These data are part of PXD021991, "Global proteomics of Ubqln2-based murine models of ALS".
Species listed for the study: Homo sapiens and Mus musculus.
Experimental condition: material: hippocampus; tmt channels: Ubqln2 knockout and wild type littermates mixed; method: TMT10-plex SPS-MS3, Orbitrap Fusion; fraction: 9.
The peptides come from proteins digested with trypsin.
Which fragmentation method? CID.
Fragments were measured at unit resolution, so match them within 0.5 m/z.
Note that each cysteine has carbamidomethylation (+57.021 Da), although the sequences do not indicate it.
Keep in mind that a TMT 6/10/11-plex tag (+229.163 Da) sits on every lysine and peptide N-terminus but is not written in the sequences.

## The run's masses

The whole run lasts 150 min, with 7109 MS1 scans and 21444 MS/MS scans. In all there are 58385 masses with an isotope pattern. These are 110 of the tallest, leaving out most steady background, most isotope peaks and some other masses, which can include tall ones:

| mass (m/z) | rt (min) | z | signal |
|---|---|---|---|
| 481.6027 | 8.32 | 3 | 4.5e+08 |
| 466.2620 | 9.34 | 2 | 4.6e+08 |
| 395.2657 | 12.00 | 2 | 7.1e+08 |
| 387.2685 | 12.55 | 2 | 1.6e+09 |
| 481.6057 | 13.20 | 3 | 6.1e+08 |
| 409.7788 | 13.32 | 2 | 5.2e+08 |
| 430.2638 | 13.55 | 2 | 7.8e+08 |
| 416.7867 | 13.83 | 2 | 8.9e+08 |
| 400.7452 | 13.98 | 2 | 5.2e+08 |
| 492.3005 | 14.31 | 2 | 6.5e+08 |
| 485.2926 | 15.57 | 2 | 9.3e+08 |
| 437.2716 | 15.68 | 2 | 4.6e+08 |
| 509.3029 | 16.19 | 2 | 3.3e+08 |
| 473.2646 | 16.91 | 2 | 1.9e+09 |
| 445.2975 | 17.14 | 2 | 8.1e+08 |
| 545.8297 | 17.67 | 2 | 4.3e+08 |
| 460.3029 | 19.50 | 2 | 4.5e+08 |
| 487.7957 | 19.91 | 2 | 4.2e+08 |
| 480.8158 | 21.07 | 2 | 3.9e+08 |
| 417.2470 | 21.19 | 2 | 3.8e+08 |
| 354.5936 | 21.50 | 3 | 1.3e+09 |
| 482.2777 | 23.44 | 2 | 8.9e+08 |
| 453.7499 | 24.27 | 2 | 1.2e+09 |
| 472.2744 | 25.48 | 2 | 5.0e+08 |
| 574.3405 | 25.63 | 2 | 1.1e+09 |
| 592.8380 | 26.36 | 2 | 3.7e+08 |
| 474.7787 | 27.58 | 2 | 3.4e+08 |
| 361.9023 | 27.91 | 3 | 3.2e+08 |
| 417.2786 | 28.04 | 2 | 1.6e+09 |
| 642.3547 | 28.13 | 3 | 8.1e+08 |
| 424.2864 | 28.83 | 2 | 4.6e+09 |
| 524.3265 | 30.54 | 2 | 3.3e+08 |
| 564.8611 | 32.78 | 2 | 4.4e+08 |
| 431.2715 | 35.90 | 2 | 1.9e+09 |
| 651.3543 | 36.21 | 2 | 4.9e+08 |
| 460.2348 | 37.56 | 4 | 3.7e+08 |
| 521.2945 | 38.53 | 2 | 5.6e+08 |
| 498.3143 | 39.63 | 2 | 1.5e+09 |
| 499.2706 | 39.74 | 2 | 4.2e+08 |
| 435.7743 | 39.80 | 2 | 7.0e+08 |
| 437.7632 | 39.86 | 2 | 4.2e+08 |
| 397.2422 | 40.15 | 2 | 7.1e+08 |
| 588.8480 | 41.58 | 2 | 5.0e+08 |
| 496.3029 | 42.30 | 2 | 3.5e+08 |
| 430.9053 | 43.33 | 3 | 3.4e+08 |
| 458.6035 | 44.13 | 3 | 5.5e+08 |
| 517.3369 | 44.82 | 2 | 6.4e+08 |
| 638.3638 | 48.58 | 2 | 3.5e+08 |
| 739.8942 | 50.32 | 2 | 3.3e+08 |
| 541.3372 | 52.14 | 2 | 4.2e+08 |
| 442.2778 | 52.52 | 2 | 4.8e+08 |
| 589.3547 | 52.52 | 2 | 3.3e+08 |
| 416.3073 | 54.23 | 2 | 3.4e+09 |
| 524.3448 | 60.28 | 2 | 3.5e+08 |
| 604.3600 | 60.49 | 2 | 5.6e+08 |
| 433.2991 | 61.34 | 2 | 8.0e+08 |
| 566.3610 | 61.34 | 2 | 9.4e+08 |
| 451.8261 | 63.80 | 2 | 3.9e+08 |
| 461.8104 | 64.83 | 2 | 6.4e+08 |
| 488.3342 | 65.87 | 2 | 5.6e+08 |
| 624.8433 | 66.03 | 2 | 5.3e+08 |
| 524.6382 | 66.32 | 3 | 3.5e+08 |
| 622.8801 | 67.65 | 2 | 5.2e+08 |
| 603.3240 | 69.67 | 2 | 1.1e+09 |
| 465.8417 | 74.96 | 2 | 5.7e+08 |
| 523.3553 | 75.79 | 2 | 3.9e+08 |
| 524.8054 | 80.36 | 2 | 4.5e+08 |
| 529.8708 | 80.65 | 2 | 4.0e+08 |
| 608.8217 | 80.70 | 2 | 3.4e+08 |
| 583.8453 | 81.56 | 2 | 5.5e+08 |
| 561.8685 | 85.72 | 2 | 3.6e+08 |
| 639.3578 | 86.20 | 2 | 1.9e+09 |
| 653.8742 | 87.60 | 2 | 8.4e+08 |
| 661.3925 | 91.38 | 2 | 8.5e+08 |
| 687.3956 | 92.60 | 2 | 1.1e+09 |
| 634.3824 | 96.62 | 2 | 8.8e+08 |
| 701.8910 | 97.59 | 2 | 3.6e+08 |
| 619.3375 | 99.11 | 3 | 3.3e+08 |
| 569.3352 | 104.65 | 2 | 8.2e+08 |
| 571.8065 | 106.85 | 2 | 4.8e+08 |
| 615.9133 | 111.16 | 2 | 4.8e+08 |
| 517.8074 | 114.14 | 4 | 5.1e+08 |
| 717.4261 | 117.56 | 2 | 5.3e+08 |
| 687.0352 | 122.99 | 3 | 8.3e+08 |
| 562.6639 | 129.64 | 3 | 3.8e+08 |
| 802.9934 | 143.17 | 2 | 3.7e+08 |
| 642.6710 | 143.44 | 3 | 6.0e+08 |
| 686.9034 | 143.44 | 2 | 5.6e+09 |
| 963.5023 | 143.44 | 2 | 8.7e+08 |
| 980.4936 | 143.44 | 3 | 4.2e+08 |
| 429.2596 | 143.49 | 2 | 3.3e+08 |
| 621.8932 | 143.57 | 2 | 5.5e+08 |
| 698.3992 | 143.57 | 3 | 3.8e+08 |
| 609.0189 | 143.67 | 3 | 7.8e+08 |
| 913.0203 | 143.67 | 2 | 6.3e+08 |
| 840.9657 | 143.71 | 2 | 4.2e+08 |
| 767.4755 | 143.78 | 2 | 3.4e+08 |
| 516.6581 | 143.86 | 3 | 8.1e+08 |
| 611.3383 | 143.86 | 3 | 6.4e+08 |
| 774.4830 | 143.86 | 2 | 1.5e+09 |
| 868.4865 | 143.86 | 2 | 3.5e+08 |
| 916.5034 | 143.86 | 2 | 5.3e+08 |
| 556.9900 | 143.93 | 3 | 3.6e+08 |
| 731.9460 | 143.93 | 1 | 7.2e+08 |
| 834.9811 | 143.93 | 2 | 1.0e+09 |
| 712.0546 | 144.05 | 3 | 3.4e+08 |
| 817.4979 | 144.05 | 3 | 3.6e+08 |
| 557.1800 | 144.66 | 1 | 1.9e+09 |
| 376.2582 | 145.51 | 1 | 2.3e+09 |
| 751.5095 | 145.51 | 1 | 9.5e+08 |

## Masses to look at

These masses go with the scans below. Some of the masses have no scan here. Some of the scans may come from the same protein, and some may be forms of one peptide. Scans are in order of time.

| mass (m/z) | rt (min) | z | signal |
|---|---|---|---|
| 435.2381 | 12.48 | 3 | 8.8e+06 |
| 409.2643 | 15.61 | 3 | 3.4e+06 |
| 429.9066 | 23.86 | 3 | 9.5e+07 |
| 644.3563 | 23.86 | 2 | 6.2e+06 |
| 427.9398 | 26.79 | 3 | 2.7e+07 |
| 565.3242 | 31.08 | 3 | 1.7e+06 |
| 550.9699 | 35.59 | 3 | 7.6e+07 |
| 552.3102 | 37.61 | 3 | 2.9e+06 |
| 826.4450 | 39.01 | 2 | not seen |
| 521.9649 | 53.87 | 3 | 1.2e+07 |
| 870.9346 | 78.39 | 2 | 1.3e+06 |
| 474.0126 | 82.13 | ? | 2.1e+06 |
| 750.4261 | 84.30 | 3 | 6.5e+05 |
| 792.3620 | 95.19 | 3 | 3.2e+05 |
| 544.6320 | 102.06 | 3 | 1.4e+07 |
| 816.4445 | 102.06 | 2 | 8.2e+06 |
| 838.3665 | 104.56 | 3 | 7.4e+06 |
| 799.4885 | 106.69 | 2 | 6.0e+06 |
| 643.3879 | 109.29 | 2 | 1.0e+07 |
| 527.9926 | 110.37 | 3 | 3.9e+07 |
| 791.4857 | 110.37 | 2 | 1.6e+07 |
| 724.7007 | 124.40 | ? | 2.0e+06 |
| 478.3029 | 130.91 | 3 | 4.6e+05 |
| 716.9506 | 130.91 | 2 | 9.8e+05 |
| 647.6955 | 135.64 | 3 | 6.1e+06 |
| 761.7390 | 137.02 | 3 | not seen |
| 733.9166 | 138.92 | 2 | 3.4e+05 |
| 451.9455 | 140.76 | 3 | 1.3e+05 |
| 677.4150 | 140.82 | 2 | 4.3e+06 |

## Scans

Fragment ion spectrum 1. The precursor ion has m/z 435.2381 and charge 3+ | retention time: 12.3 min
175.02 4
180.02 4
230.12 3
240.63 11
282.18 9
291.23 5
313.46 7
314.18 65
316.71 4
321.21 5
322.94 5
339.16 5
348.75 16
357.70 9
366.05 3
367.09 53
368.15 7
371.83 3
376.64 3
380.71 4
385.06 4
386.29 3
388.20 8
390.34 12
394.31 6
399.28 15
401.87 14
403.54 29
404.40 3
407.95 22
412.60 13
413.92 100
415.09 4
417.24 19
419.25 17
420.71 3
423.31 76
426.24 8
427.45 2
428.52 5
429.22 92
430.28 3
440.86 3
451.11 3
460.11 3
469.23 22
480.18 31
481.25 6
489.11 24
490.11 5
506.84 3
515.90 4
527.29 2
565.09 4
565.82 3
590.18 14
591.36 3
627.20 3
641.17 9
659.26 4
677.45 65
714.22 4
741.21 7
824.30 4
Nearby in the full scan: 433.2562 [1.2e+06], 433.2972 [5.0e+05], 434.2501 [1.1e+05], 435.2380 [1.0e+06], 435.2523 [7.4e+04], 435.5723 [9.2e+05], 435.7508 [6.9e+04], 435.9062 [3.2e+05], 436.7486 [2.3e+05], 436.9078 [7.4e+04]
Assignments:
175.02,y1
240.63,b2^2
314.18,b3^2
348.75,b4-H2O^2
357.70,b4^2
367.09,b1
368.15,b1 iso1
388.20,y3
399.28,b5-H2O^2
403.54,y7-H2O^2
407.95,b5^2
412.60,y7^2
429.22,prec-H2O^3
469.23,y8^2
480.18,b2
481.25,b2 iso1
489.11,y4
490.11,y4 iso1
590.18,y5
591.36,y5 iso1
627.20,b3
659.26,y6-H2O
714.22,b4
824.30,y7
Proposed peptide: HIM[Oxidation]STTNVR
Confidence: 99%

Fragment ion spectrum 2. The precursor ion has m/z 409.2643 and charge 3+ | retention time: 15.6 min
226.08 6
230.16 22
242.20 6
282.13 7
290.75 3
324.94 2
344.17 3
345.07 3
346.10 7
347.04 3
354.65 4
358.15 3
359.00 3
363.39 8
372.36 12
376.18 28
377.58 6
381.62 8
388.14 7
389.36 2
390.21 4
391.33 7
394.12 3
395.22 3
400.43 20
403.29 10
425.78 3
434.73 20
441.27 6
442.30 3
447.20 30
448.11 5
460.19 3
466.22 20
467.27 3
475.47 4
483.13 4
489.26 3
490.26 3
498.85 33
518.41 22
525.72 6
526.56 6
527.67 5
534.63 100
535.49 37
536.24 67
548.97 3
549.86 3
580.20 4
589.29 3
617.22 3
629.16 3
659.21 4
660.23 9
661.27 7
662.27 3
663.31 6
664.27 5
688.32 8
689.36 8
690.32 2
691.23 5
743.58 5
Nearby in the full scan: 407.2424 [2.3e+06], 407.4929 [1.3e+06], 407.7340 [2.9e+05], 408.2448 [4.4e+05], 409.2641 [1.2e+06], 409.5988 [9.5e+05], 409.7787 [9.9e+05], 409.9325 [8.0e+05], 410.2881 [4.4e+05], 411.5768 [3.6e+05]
Assignments:
372.36,y5^2
376.18,y1
403.29,prec-H2O^3
447.20,y2
448.11,y2 iso1
466.22,b2-NH3
467.27,b2-NH3 iso1
518.41,y3
Proposed peptide: PRPQAAK
Confidence: 95%

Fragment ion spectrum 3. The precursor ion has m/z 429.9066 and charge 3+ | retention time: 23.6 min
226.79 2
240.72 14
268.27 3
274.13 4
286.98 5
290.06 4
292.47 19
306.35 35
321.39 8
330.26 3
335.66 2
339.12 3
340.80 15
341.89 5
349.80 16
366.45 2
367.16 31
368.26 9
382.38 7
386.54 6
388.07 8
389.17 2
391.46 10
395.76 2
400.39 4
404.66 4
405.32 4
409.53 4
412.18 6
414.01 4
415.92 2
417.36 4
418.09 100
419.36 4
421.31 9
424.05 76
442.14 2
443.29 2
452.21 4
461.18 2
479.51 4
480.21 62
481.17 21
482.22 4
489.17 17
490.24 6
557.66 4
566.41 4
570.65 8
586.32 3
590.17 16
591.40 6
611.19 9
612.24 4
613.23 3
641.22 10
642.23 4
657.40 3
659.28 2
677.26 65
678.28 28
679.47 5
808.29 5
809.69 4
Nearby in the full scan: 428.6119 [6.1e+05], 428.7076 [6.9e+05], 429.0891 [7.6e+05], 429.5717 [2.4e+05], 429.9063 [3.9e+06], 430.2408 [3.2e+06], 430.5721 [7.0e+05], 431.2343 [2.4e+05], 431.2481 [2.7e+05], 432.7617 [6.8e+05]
Against scan 1, this peptide measures about 15.99 Da lighter. Shared peaks include scan 1's b1, b2, b2^2, y3, y4 and y5. Moved by the same mass, divided by the ion's charge: scan 1's b3 to 611.19, b3^2 to 306.35, b4^2 to 349.80, y7 to 808.29, y7^2 to 404.66.
Assignments:
240.72,b2^2
274.13,y2
306.35,b3^2
340.80,b4-H2O^2
349.80,b4^2
367.16,b1
368.26,b1 iso1
388.07,y3
389.17,y3 iso1
404.66,y7^2
424.05,prec-H2O^3
461.18,y8^2
480.21,b2
481.17,b2 iso1
489.17,y4
490.24,y4 iso1
590.17,y5
611.19,b3
612.24,b3 iso1
677.26,y6
678.28,y6 iso1
808.29,y7
Proposed peptide: HIMSTTNVR
Confidence: 99%

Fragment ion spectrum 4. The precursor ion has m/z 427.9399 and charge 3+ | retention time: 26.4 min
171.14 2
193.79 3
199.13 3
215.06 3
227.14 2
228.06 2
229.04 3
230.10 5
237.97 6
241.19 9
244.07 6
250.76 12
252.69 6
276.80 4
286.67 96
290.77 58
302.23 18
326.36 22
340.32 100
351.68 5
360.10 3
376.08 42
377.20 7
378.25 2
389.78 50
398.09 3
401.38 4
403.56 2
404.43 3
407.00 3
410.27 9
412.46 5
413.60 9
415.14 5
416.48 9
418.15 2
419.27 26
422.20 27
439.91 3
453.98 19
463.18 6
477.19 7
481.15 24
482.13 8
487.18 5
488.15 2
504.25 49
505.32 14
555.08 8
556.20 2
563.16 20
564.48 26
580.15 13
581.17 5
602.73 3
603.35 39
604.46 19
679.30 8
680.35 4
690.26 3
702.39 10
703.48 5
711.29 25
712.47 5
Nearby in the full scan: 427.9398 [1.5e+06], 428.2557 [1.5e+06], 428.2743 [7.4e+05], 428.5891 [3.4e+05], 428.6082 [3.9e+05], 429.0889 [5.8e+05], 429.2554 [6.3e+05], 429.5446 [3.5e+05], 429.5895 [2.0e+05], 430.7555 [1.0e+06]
Assignments:
241.19,b3^2
290.77,b4^2
302.23,y3^2
340.32,b5^2
351.68,y4^2
376.08,y1
377.20,y1 iso1
389.78,b6^2
422.20,prec-H2O^3
453.98,b7^2
463.18,b3-H2O
481.15,b3
482.13,b3 iso1
487.18,y2-NH3
504.25,y2
505.32,y2 iso1
580.15,b4
581.17,b4 iso1
603.35,y3
604.46,y3 iso1
679.30,b5
680.35,b5 iso1
702.39,y4
703.48,y4 iso1
Proposed peptide: GGHVVVQK
Confidence: 99%

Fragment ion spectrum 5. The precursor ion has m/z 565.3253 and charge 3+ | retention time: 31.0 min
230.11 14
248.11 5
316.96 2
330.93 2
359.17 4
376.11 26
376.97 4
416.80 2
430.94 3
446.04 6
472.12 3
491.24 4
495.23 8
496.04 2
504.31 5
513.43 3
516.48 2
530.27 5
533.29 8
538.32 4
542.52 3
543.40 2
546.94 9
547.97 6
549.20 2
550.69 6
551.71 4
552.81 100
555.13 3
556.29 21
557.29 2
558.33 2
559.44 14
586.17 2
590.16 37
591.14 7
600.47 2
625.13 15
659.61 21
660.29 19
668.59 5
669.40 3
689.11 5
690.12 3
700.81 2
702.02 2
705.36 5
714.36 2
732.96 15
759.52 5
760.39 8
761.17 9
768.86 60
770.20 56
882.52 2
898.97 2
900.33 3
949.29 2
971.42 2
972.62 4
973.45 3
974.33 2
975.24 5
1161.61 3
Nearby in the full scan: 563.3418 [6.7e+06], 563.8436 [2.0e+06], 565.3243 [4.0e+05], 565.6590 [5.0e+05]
Assignments:
316.96,b1
376.11,y1
376.97,y1 iso1
446.04,b2
491.24,y2
495.23,b5^2
552.81,b6^2
559.44,prec-H2O^3
590.16,y3
591.14,y3 iso1
625.13,y7^2
659.61,b8^2
705.36,y4
971.42,b5-H2O
Proposed peptide: SEGKEDVDK
Confidence: 99%

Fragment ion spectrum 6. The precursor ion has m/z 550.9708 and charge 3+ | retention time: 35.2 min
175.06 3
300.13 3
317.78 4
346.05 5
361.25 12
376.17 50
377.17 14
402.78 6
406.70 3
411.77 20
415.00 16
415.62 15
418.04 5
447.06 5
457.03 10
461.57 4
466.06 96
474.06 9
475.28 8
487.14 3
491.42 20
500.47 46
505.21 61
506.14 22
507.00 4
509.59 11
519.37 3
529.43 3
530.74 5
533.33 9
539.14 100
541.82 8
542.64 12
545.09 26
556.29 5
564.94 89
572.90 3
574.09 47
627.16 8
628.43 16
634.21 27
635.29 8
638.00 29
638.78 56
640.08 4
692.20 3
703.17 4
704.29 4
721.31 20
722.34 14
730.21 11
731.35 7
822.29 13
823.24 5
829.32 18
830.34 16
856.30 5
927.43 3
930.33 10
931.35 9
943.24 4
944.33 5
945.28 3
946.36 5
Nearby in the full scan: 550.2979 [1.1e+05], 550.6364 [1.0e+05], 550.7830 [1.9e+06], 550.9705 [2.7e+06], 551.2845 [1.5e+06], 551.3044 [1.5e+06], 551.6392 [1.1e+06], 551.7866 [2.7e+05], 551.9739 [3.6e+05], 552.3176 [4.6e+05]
Assignments:
361.25,y4^2
376.17,y1
377.17,y1 iso1
411.77,y5^2
415.00,b6^2
418.04,b2
466.06,b7^2
500.47,b8-H2O^2
505.21,y2
506.14,y2 iso1
509.59,b8^2
545.09,prec-H2O^3
564.94,b9-H2O^2
574.09,b9^2
634.21,y3
635.29,y3 iso1
638.78,b10^2
721.31,y4
730.21,b5
822.29,y5
823.24,y5 iso1
829.32,b6
930.33,b7
Proposed peptide: STPSQVTSEEK
Confidence: 99%

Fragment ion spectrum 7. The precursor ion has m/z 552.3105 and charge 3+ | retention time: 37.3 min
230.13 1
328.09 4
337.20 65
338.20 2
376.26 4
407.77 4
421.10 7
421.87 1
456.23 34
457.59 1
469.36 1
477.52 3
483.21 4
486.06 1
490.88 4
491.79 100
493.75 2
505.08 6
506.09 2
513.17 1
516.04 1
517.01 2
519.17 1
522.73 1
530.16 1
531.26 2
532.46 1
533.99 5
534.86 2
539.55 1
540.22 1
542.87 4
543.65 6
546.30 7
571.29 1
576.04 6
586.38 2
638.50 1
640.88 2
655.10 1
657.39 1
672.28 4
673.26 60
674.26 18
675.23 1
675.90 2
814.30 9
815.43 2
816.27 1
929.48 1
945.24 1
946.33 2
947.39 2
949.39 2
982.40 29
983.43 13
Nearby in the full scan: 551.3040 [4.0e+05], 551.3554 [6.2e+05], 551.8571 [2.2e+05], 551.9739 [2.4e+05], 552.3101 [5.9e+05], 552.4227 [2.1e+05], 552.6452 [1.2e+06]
Assignments:
337.20,y4^2
376.26,y1
407.77,b5^2
421.10,y6^2
456.23,b6^2
491.79,b7^2
505.08,y2
506.09,y2 iso1
531.26,b8-H2O^2
542.87,y8^2
546.30,prec-H2O^3
672.28,a4
673.26,y4
674.26,y4 iso1
814.30,b5
815.43,b5 iso1
982.40,b7
983.43,b7 iso1
Proposed peptide: NVQENPAPAEK
Confidence: 99%

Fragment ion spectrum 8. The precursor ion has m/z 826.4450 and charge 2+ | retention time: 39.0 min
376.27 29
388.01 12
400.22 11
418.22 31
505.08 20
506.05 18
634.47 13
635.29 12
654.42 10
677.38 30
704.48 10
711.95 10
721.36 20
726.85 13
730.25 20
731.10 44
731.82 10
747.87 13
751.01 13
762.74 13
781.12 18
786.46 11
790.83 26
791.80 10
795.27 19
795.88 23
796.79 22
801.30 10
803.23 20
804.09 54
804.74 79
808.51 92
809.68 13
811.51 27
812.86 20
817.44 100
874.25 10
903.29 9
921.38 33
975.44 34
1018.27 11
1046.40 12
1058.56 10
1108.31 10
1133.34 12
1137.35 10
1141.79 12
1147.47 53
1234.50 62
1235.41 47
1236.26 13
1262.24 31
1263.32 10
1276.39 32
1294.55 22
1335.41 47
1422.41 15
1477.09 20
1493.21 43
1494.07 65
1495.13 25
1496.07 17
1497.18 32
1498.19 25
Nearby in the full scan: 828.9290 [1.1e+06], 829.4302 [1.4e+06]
Compared with scan 6, the neutral mass is about 0.98 Da heavier. Recurring here: that scan's b2, y1, y2, y3 and y4.
Assignments:
376.27,y1
400.22,b2-H2O
418.22,b2
505.08,y2
634.47,y3
721.36,y4
731.10,b5
817.44,prec-H2O^2
903.29,y6-H2O or a7
921.38,y6
1018.27,b8
1137.35,y8
1147.47,b9
1234.50,y9
1235.41,y9 iso1
1276.39,b10
1335.41,y10
Proposed peptide: STPSQ[Deamidated]VTSEEK
Confidence: 98%

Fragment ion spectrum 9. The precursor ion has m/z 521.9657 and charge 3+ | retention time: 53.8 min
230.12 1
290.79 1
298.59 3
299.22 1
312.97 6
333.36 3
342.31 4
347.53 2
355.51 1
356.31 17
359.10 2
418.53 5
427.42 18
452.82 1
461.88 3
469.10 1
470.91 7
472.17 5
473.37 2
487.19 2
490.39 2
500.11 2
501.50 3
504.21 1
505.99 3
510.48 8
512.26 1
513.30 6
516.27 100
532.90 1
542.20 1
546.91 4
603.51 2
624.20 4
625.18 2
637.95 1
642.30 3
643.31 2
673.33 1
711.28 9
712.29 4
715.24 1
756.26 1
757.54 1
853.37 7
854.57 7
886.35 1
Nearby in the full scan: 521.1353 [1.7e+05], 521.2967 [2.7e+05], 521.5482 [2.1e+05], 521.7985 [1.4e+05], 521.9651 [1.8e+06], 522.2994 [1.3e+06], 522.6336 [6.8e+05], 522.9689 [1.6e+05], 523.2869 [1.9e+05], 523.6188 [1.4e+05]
Assignments:
356.31,b5^2
359.10,y3
427.42,y8^2
470.91,y9^2
472.17,y4
473.37,y4 iso1
487.19,b3
490.39,b8^2
516.27,prec-H2O^3
546.91,b9^2
624.20,b4
625.18,b4 iso1
642.30,y6
711.28,b5
712.29,b5 iso1
853.37,y8
Proposed peptide: VGTHSPNGLLSPR
Confidence: 99%

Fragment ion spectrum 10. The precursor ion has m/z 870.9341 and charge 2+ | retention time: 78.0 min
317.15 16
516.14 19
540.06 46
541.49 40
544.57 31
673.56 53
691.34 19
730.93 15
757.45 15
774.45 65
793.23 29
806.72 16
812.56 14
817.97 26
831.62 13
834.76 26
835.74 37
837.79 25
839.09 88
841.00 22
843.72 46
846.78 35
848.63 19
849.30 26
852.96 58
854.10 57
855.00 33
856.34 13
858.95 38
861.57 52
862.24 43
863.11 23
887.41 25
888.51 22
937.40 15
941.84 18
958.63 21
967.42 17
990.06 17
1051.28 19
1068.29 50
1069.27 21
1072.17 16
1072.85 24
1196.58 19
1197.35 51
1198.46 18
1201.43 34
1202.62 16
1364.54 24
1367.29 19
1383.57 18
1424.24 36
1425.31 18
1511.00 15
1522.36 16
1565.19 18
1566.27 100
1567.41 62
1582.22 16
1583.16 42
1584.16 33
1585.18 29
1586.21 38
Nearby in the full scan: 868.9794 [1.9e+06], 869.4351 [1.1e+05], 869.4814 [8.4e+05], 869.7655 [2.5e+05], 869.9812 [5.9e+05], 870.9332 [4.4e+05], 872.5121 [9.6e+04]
Assignments:
317.15,b1
516.14,a4
540.06,y4
774.45,b6
861.57,prec-H2O^2
887.41,b7
967.42,y8
1051.28,y9-NH3
1068.29,y9
1069.27,y9 iso1
1072.17,b9
1197.35,y10
1198.46,y10 iso1
1201.43,b10
1202.62,b10 iso1
1364.54,b11
1367.29,y12
1424.24,y13
1425.31,y13 iso1
Proposed peptide: SGGIETIANEYSDR
Confidence: 99%

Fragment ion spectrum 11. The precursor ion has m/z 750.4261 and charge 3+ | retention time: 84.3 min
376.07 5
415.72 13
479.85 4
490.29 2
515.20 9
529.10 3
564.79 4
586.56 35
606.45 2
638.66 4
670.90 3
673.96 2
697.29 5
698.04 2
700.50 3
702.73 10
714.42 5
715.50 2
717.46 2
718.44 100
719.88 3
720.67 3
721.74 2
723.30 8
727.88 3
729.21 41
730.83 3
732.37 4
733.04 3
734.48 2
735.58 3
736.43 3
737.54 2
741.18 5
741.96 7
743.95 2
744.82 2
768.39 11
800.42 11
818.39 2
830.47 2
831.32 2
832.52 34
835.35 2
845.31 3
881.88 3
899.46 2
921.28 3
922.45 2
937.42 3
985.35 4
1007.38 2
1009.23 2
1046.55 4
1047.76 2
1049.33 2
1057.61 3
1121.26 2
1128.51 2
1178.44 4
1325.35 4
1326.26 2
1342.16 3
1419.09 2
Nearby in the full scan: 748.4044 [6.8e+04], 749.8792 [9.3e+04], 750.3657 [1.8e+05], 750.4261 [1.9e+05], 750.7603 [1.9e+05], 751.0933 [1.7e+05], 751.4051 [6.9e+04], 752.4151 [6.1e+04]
Assignments:
415.72,b3^2
479.85,b5^2
564.79,b7^2
586.56,y3
702.73,b9^2
714.42,y4
768.39,b10^2 or y12^2
830.47,b3
937.42,b13^2
1057.61,b6
Proposed peptide: KQDGAVAM[Oxidation]EMQPLK
Confidence: 98%

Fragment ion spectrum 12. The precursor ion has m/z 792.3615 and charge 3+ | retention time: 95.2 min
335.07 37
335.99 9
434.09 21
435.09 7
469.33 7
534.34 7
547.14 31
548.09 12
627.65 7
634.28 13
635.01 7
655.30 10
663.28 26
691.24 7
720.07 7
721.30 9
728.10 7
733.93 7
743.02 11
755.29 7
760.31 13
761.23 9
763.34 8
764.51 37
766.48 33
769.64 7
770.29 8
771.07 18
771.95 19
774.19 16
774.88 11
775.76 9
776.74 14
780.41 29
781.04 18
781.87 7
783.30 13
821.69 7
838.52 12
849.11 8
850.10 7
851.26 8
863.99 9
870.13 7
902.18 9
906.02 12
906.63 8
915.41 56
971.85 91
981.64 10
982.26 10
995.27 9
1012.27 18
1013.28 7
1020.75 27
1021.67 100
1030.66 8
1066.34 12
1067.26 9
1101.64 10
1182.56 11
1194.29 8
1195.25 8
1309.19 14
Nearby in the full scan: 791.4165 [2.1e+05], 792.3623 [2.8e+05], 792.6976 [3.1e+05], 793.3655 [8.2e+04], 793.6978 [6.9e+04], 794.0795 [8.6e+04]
Assignments:
335.07,y2
434.09,y3
435.09,y3 iso1
547.14,y4
548.09,y4 iso1
634.28,b4
655.30,y11^2 or b10^2
691.24,b11^2
721.30,b5
755.29,b12-H2O^2
764.51,b12^2
821.69,b13^2
906.63,y16^2
971.85,b16^2
995.27,y8
1020.75,b17^2
1066.34,y9 or b8
Proposed peptide: VSFASTDEQDAM[Oxidation]DGELVCR
Confidence: 99%

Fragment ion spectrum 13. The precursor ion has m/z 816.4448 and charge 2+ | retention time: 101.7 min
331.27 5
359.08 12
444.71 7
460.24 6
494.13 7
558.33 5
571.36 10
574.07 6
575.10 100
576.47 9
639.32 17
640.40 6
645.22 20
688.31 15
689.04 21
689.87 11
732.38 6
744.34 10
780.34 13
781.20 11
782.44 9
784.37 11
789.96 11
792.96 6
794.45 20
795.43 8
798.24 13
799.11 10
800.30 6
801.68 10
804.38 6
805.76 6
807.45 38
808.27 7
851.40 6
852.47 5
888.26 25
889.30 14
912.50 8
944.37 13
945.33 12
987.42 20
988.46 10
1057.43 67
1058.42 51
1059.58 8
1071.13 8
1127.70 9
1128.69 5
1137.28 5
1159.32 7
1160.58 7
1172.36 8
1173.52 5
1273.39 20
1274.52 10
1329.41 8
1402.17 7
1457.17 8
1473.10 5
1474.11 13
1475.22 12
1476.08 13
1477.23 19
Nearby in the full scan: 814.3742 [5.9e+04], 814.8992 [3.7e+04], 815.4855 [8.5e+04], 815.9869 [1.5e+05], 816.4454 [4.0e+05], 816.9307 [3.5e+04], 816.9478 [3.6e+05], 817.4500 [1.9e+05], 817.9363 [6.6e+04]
Assignments:
359.08,b1
460.24,b2
574.07,y5
575.10,b3
645.22,y6
688.31,b4
744.34,y7
798.24,y8-NH3
807.45,prec-H2O^2
888.26,b6
889.30,b6 iso1
944.37,y9
987.42,b7
988.46,b7 iso1
1057.43,y10
1172.36,y11
1173.52,y11 iso1
Proposed peptide: ETDLEAVATAVQR
Confidence: 99%

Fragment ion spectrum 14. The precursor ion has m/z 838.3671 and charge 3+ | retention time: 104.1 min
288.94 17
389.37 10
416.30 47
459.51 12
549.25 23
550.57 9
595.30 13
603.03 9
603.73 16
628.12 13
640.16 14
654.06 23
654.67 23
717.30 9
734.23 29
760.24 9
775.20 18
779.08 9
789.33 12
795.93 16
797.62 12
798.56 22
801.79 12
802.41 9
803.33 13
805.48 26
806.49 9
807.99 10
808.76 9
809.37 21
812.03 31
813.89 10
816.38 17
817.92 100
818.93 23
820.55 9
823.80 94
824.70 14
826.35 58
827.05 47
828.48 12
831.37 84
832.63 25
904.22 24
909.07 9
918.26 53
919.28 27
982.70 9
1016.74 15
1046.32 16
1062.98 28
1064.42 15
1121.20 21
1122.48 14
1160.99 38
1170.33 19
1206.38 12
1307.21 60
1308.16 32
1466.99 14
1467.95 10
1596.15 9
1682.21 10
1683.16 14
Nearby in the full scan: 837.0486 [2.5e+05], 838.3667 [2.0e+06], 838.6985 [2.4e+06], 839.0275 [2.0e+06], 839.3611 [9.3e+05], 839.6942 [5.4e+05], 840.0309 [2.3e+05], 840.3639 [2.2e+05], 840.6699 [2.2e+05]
Assignments:
416.30,y7^2 or b2
549.25,y4
603.73,y10^2
628.12,b4
654.67,b9^2
734.23,y6
775.20,b5
789.33,b11-H2O^2
798.56,b11^2
805.48,y13^2
831.37,y7
904.22,b6
918.26,y8
919.28,y8 iso1
982.70,b15^2
1046.32,y9 or b7-H2O
1062.98,b16^2
1064.42,b7
1121.20,b8
1160.99,b18-H2O^2
1170.33,b18^2
1206.38,y10
1307.21,b9
1308.16,b9 iso1
Proposed peptide: ADPDFECGWCQSPGQCTLR
Confidence: 99%

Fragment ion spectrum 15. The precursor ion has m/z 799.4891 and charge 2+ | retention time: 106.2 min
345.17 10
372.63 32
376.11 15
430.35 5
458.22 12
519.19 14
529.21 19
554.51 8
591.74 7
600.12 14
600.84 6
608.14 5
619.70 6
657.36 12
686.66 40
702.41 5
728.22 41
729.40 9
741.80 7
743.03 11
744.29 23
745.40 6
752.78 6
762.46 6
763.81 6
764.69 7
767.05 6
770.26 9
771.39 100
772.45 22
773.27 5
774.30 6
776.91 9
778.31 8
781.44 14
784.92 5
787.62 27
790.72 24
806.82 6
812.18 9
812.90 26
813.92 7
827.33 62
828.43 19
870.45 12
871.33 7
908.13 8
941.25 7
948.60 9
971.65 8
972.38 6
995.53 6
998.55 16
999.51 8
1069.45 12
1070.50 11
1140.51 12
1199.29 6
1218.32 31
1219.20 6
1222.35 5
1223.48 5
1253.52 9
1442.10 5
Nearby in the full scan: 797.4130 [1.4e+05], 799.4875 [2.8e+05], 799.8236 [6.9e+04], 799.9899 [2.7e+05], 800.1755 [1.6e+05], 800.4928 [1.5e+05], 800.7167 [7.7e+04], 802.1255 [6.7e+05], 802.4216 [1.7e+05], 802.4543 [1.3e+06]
Assignments:
345.17,b1
376.11,y1
430.35,a2
458.22,b2
529.21,b3
600.12,b4
657.36,b5 or y4-NH3
728.22,b6
729.40,b6 iso1
771.39,y5
772.45,y5 iso1
827.33,b7
828.43,b7 iso1
870.45,y6
871.33,y6 iso1
995.53,b9
998.55,y8
999.51,y8 iso1
1069.45,y9
1070.50,y9 iso1
1140.51,y10
1253.52,y11
Proposed peptide: DLAAGAVPANLK
Confidence: 99%

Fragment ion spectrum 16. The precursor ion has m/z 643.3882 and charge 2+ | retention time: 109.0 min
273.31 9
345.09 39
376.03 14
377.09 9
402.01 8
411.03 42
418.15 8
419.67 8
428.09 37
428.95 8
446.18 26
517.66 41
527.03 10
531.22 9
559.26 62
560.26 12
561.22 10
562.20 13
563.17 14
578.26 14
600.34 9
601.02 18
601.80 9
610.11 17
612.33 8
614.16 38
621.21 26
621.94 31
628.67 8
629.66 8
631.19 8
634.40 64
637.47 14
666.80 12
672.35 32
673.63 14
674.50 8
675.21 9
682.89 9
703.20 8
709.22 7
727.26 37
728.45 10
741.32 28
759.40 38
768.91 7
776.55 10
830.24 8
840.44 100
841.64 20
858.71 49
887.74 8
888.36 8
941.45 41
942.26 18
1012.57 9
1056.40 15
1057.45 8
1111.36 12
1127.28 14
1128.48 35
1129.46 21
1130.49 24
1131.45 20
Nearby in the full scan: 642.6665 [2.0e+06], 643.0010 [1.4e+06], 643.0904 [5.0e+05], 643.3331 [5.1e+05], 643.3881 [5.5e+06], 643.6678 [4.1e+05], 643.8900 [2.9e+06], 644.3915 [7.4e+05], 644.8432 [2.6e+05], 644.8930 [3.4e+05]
Assignments:
345.09,b1
418.15,a2
428.09,y4
428.95,y4 iso1
446.18,b2
531.22,a3
559.26,b3
560.26,b3 iso1
614.16,y6
634.40,prec-H2O^2
672.35,b4
709.22,y7-H2O
727.26,y7
728.45,y7 iso1
741.32,b5-H2O
759.40,b5
840.44,y8
941.45,y9
942.26,y9 iso1
1012.57,b8
Proposed peptide: DTLLSVPGVR
Confidence: 99%

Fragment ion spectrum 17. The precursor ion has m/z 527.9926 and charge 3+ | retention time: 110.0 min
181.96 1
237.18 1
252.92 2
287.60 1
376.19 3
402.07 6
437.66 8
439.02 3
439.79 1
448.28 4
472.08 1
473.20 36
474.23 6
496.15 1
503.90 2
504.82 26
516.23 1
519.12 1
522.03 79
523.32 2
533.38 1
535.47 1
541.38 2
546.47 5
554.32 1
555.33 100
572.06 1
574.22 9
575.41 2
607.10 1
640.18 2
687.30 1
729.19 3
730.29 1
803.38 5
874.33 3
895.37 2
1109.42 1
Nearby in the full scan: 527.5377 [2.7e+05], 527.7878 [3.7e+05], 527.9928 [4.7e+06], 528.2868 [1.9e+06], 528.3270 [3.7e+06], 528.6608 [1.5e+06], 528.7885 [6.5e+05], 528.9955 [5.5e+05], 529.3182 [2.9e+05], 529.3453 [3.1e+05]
Assignments:
376.19,y1
439.02,b7-H2O^2
448.28,b7^2
473.20,y2
474.23,y2 iso1
504.82,b8^2
522.03,prec-H2O^3
541.38,a3
555.33,b9^2
574.22,y3
575.41,y3 iso1
640.18,b4
895.37,b7
Proposed peptide: EIPAPSALTPK
Confidence: 99%

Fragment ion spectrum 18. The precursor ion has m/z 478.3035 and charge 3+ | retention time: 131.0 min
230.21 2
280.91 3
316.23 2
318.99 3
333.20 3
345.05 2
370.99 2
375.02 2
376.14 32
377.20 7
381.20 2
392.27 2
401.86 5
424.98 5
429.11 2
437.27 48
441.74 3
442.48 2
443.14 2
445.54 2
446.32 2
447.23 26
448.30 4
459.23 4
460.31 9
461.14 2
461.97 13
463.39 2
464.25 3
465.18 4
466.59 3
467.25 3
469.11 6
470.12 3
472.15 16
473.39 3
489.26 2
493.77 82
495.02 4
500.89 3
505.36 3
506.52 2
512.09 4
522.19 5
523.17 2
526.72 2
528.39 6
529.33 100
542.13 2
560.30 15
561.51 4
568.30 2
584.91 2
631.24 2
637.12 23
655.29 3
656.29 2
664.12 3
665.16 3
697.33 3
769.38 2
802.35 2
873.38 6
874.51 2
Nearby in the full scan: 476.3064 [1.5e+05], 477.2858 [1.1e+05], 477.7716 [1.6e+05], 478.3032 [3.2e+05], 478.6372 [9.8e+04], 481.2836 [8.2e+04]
Assignments:
376.14,y1
377.20,y1 iso1
437.27,b6^2
447.23,y2
448.30,y2 iso1
472.15,prec-H2O^3
493.77,b7^2
529.33,b8^2
542.13,b3
560.30,y3
631.24,y4
655.29,b4
656.29,b4 iso1
802.35,b5
873.38,b6
874.51,b6 iso1
Proposed peptide: SPQLFALAK
Confidence: 99%

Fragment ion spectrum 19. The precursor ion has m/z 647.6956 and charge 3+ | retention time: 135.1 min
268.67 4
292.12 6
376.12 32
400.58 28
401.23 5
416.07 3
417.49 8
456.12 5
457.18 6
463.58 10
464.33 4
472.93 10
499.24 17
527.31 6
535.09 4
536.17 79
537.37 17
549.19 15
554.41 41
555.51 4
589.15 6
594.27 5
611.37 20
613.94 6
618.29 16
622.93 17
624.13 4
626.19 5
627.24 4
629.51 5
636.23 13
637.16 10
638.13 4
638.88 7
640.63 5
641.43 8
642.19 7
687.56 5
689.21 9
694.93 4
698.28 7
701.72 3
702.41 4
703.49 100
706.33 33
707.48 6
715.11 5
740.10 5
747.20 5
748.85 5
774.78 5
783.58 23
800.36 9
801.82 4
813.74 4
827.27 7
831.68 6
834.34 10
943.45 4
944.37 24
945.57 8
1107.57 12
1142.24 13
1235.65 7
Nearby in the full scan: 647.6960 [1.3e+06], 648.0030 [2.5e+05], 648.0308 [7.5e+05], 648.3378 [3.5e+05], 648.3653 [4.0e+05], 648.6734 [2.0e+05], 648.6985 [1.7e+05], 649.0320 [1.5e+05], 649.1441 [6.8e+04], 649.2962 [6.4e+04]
Assignments:
268.67,y2^2
376.12,y1
416.07,b6^2
456.12,b2
463.58,b7-H2O^2
472.93,b7^2
499.24,a3 or y6^2
527.31,b3
536.17,y2
554.41,b8^2
618.29,b9^2
689.21,y4-NH3
703.49,b11^2
706.33,y4
707.48,y4 iso1
783.58,b12^2
800.36,y12^2
834.34,y5
944.37,b7
945.57,b7 iso1
1107.57,b8
1235.65,b9
Proposed peptide: LIACGSLYQGICK
Confidence: 99%

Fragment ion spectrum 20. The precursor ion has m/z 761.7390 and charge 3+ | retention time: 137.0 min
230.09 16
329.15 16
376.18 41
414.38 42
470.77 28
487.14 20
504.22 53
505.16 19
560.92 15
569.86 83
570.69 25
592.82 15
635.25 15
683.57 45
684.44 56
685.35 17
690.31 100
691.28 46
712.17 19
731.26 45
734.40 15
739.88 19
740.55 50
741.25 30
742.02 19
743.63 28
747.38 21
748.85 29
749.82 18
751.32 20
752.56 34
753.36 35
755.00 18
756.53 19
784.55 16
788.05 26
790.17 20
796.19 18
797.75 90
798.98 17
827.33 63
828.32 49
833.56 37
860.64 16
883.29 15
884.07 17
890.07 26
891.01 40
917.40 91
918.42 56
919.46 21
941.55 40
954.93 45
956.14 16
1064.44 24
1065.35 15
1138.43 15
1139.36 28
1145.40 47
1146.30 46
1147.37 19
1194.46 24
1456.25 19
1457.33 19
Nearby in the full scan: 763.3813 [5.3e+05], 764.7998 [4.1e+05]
Assignments:
376.18,y1
414.38,y4^2
470.77,y5^2
487.14,y2-NH3
504.22,y2
505.16,y2 iso1
560.92,y7-H2O^2
569.86,y7^2
635.25,y8^2
683.57,y9^2
690.31,y3
691.28,y3 iso1
731.26,b4
748.85,y10^2
797.75,b12^2
827.33,y4
833.56,y12^2
883.29,y13^2
917.40,b6
918.42,b6 iso1
954.93,b14^2
1138.43,y7
1145.40,b8
Proposed peptide: CEVIGEPMPTIHWQK
Confidence: 99%

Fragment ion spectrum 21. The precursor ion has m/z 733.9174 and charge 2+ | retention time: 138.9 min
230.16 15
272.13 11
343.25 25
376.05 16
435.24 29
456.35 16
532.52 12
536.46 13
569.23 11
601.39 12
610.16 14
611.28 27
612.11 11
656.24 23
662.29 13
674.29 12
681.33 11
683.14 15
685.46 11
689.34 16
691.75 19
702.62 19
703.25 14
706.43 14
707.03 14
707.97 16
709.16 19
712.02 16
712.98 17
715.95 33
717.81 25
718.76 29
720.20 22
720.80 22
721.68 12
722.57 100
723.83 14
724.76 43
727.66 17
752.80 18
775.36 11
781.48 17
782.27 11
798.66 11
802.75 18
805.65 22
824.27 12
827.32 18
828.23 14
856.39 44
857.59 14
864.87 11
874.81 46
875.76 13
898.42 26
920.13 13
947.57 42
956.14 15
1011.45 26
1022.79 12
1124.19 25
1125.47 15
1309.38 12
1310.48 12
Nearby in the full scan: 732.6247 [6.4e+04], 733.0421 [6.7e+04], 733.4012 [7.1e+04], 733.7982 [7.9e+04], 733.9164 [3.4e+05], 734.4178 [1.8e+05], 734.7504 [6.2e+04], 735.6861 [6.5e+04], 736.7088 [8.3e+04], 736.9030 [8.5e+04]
Assignments:
343.25,b1
456.35,b2
569.23,b3
611.28,y4
612.11,y4 iso1
724.76,prec-H2O^2
856.39,b6
898.42,y7
1011.45,y8
Proposed peptide: LLLSAELYCR
Confidence: 98%

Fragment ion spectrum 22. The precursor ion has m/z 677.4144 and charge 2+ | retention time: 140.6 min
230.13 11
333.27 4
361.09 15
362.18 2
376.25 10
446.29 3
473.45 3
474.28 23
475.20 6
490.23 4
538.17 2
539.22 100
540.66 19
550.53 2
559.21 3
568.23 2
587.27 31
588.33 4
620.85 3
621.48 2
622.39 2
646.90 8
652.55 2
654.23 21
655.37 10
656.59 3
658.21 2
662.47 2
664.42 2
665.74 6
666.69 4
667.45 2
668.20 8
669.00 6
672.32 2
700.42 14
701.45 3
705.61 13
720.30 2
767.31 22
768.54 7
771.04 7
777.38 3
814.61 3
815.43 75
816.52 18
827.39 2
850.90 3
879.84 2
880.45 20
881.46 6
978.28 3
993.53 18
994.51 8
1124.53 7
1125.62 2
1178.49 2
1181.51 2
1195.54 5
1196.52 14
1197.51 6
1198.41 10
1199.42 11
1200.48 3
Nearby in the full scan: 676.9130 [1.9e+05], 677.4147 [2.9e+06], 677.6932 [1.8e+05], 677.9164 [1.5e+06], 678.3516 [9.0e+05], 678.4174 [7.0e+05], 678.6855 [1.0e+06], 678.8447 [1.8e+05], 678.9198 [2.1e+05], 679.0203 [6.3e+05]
Assignments:
333.27,a1
361.09,b1
362.18,b1 iso1
376.25,y1
446.29,a2
474.28,b2
475.20,b2 iso1
539.22,y2
559.21,a3
587.27,b3
588.33,b3 iso1
654.23,y3
655.37,y3 iso1
668.20,prec-H2O^2
700.42,b4
701.45,b4 iso1
767.31,y4
815.43,b5
816.52,b5 iso1
880.45,y5
881.46,y5 iso1
993.53,y6
994.51,y6 iso1
Proposed peptide: MLLIDYK
Confidence: 99%

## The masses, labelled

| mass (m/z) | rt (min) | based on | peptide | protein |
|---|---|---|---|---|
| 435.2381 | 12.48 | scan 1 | HIM[Oxidation]STTNVR | Slc17a7 |
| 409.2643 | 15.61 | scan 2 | PRPQAAK | Camsap2 (or a close relative) |
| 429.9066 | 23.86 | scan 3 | HIMSTTNVR | Slc17a7 |
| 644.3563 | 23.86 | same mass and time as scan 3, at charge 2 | HIMSTTNVR | Slc17a7 |
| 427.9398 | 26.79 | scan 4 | GGHVVVQK | Slc17a7 |
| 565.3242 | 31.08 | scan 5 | SEGKEDVDK | Hspa4l |
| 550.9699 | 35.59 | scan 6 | STPSQVTSEEK | Map1a |
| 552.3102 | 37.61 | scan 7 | NVQENPAPAEK | Elac2 |
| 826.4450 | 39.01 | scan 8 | STPSQ[Deamidated]VTSEEK | Map1a |
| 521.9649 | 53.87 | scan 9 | VGTHSPNGLLSPR | Cpt1c |
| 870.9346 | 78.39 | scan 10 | SGGIETIANEYSDR | Hspa4l |
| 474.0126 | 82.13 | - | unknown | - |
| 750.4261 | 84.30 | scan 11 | KQDGAVAM[Oxidation]EMQPLK | ATP2B3 |
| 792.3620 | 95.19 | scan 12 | VSFASTDEQDAM[Oxidation]DGELVCR | Xpo7 |
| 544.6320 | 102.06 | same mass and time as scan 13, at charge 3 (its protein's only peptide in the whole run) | ETDLEAVATAVQR | Exoc3 (rests on one peptide) |
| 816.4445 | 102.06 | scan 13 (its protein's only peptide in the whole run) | ETDLEAVATAVQR | Exoc3 (rests on one peptide) |
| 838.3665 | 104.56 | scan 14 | ADPDFECGWCQSPGQCTLR | Plxna4 |
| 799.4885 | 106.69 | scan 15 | DLAAGAVPANLK | Map1a |
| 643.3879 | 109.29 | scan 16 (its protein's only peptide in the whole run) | DTLLSVPGVR | Slc30a3 (rests on one peptide) |
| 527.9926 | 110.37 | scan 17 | EIPAPSALTPK | ATP2B3 |
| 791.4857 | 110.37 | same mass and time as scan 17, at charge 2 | EIPAPSALTPK | ATP2B3 |
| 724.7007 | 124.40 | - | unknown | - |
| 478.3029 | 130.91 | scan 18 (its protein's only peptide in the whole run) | SPQLFALAK | Ttc27 (rests on one peptide) |
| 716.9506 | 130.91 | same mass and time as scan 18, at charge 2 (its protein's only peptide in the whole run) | SPQLFALAK | Ttc27 (rests on one peptide) |
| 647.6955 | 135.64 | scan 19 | LIACGSLYQGICK | Plxna4 |
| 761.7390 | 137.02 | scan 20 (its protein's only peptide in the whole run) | CEVIGEPMPTIHWQK | Dcc (rests on one peptide) |
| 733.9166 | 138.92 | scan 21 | LLLSAELYCR | Camsap2 (or a close relative) |
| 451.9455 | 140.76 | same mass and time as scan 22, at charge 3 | MLLIDYK | Plxna4 |
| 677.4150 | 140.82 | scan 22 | MLLIDYK | Plxna4 |

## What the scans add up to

- Scans 1, 3 and 4: 2 peptides of Vesicular glutamate transporter 1 (Slc17a7, Q3TXX4). These scans cover residues 99-106 and 369-377 of its 560 residues.
- Scans 2 and 21: 2 peptides of Calmodulin-regulated spectrin-associated protein 2 (Camsap2, Q8C1B1). These scans cover residues 74-83 and 1226-1232 of its 1461 residues. Each could also come from a close relative.
- Scans 5 and 10: 2 peptides of Heat shock 70 kDa protein 4L (Hspa4l, P48722). These scans cover residues 20-33 and 519-527 of its 838 residues.
- Scans 6, 8 and 15: 2 peptides of Microtubule-associated protein 1A (Map1a, Q9QYR6). These scans cover residues 298-309 and 2623-2633 of its 2776 residues.
- Scans 11 and 17: 2 peptides of Plasma membrane calcium-transporting ATPase 3 (ATP2B3, Q16720, Homo sapiens). These scans cover residues 322-335 and 497-507 of its 1220 residues.
- Scans 14, 19 and 22: 3 peptides of Plexin-A4 (Plxna4, Q80UG2). These scans cover residues 116-122, 126-138 and 816-834 of its 1893 residues.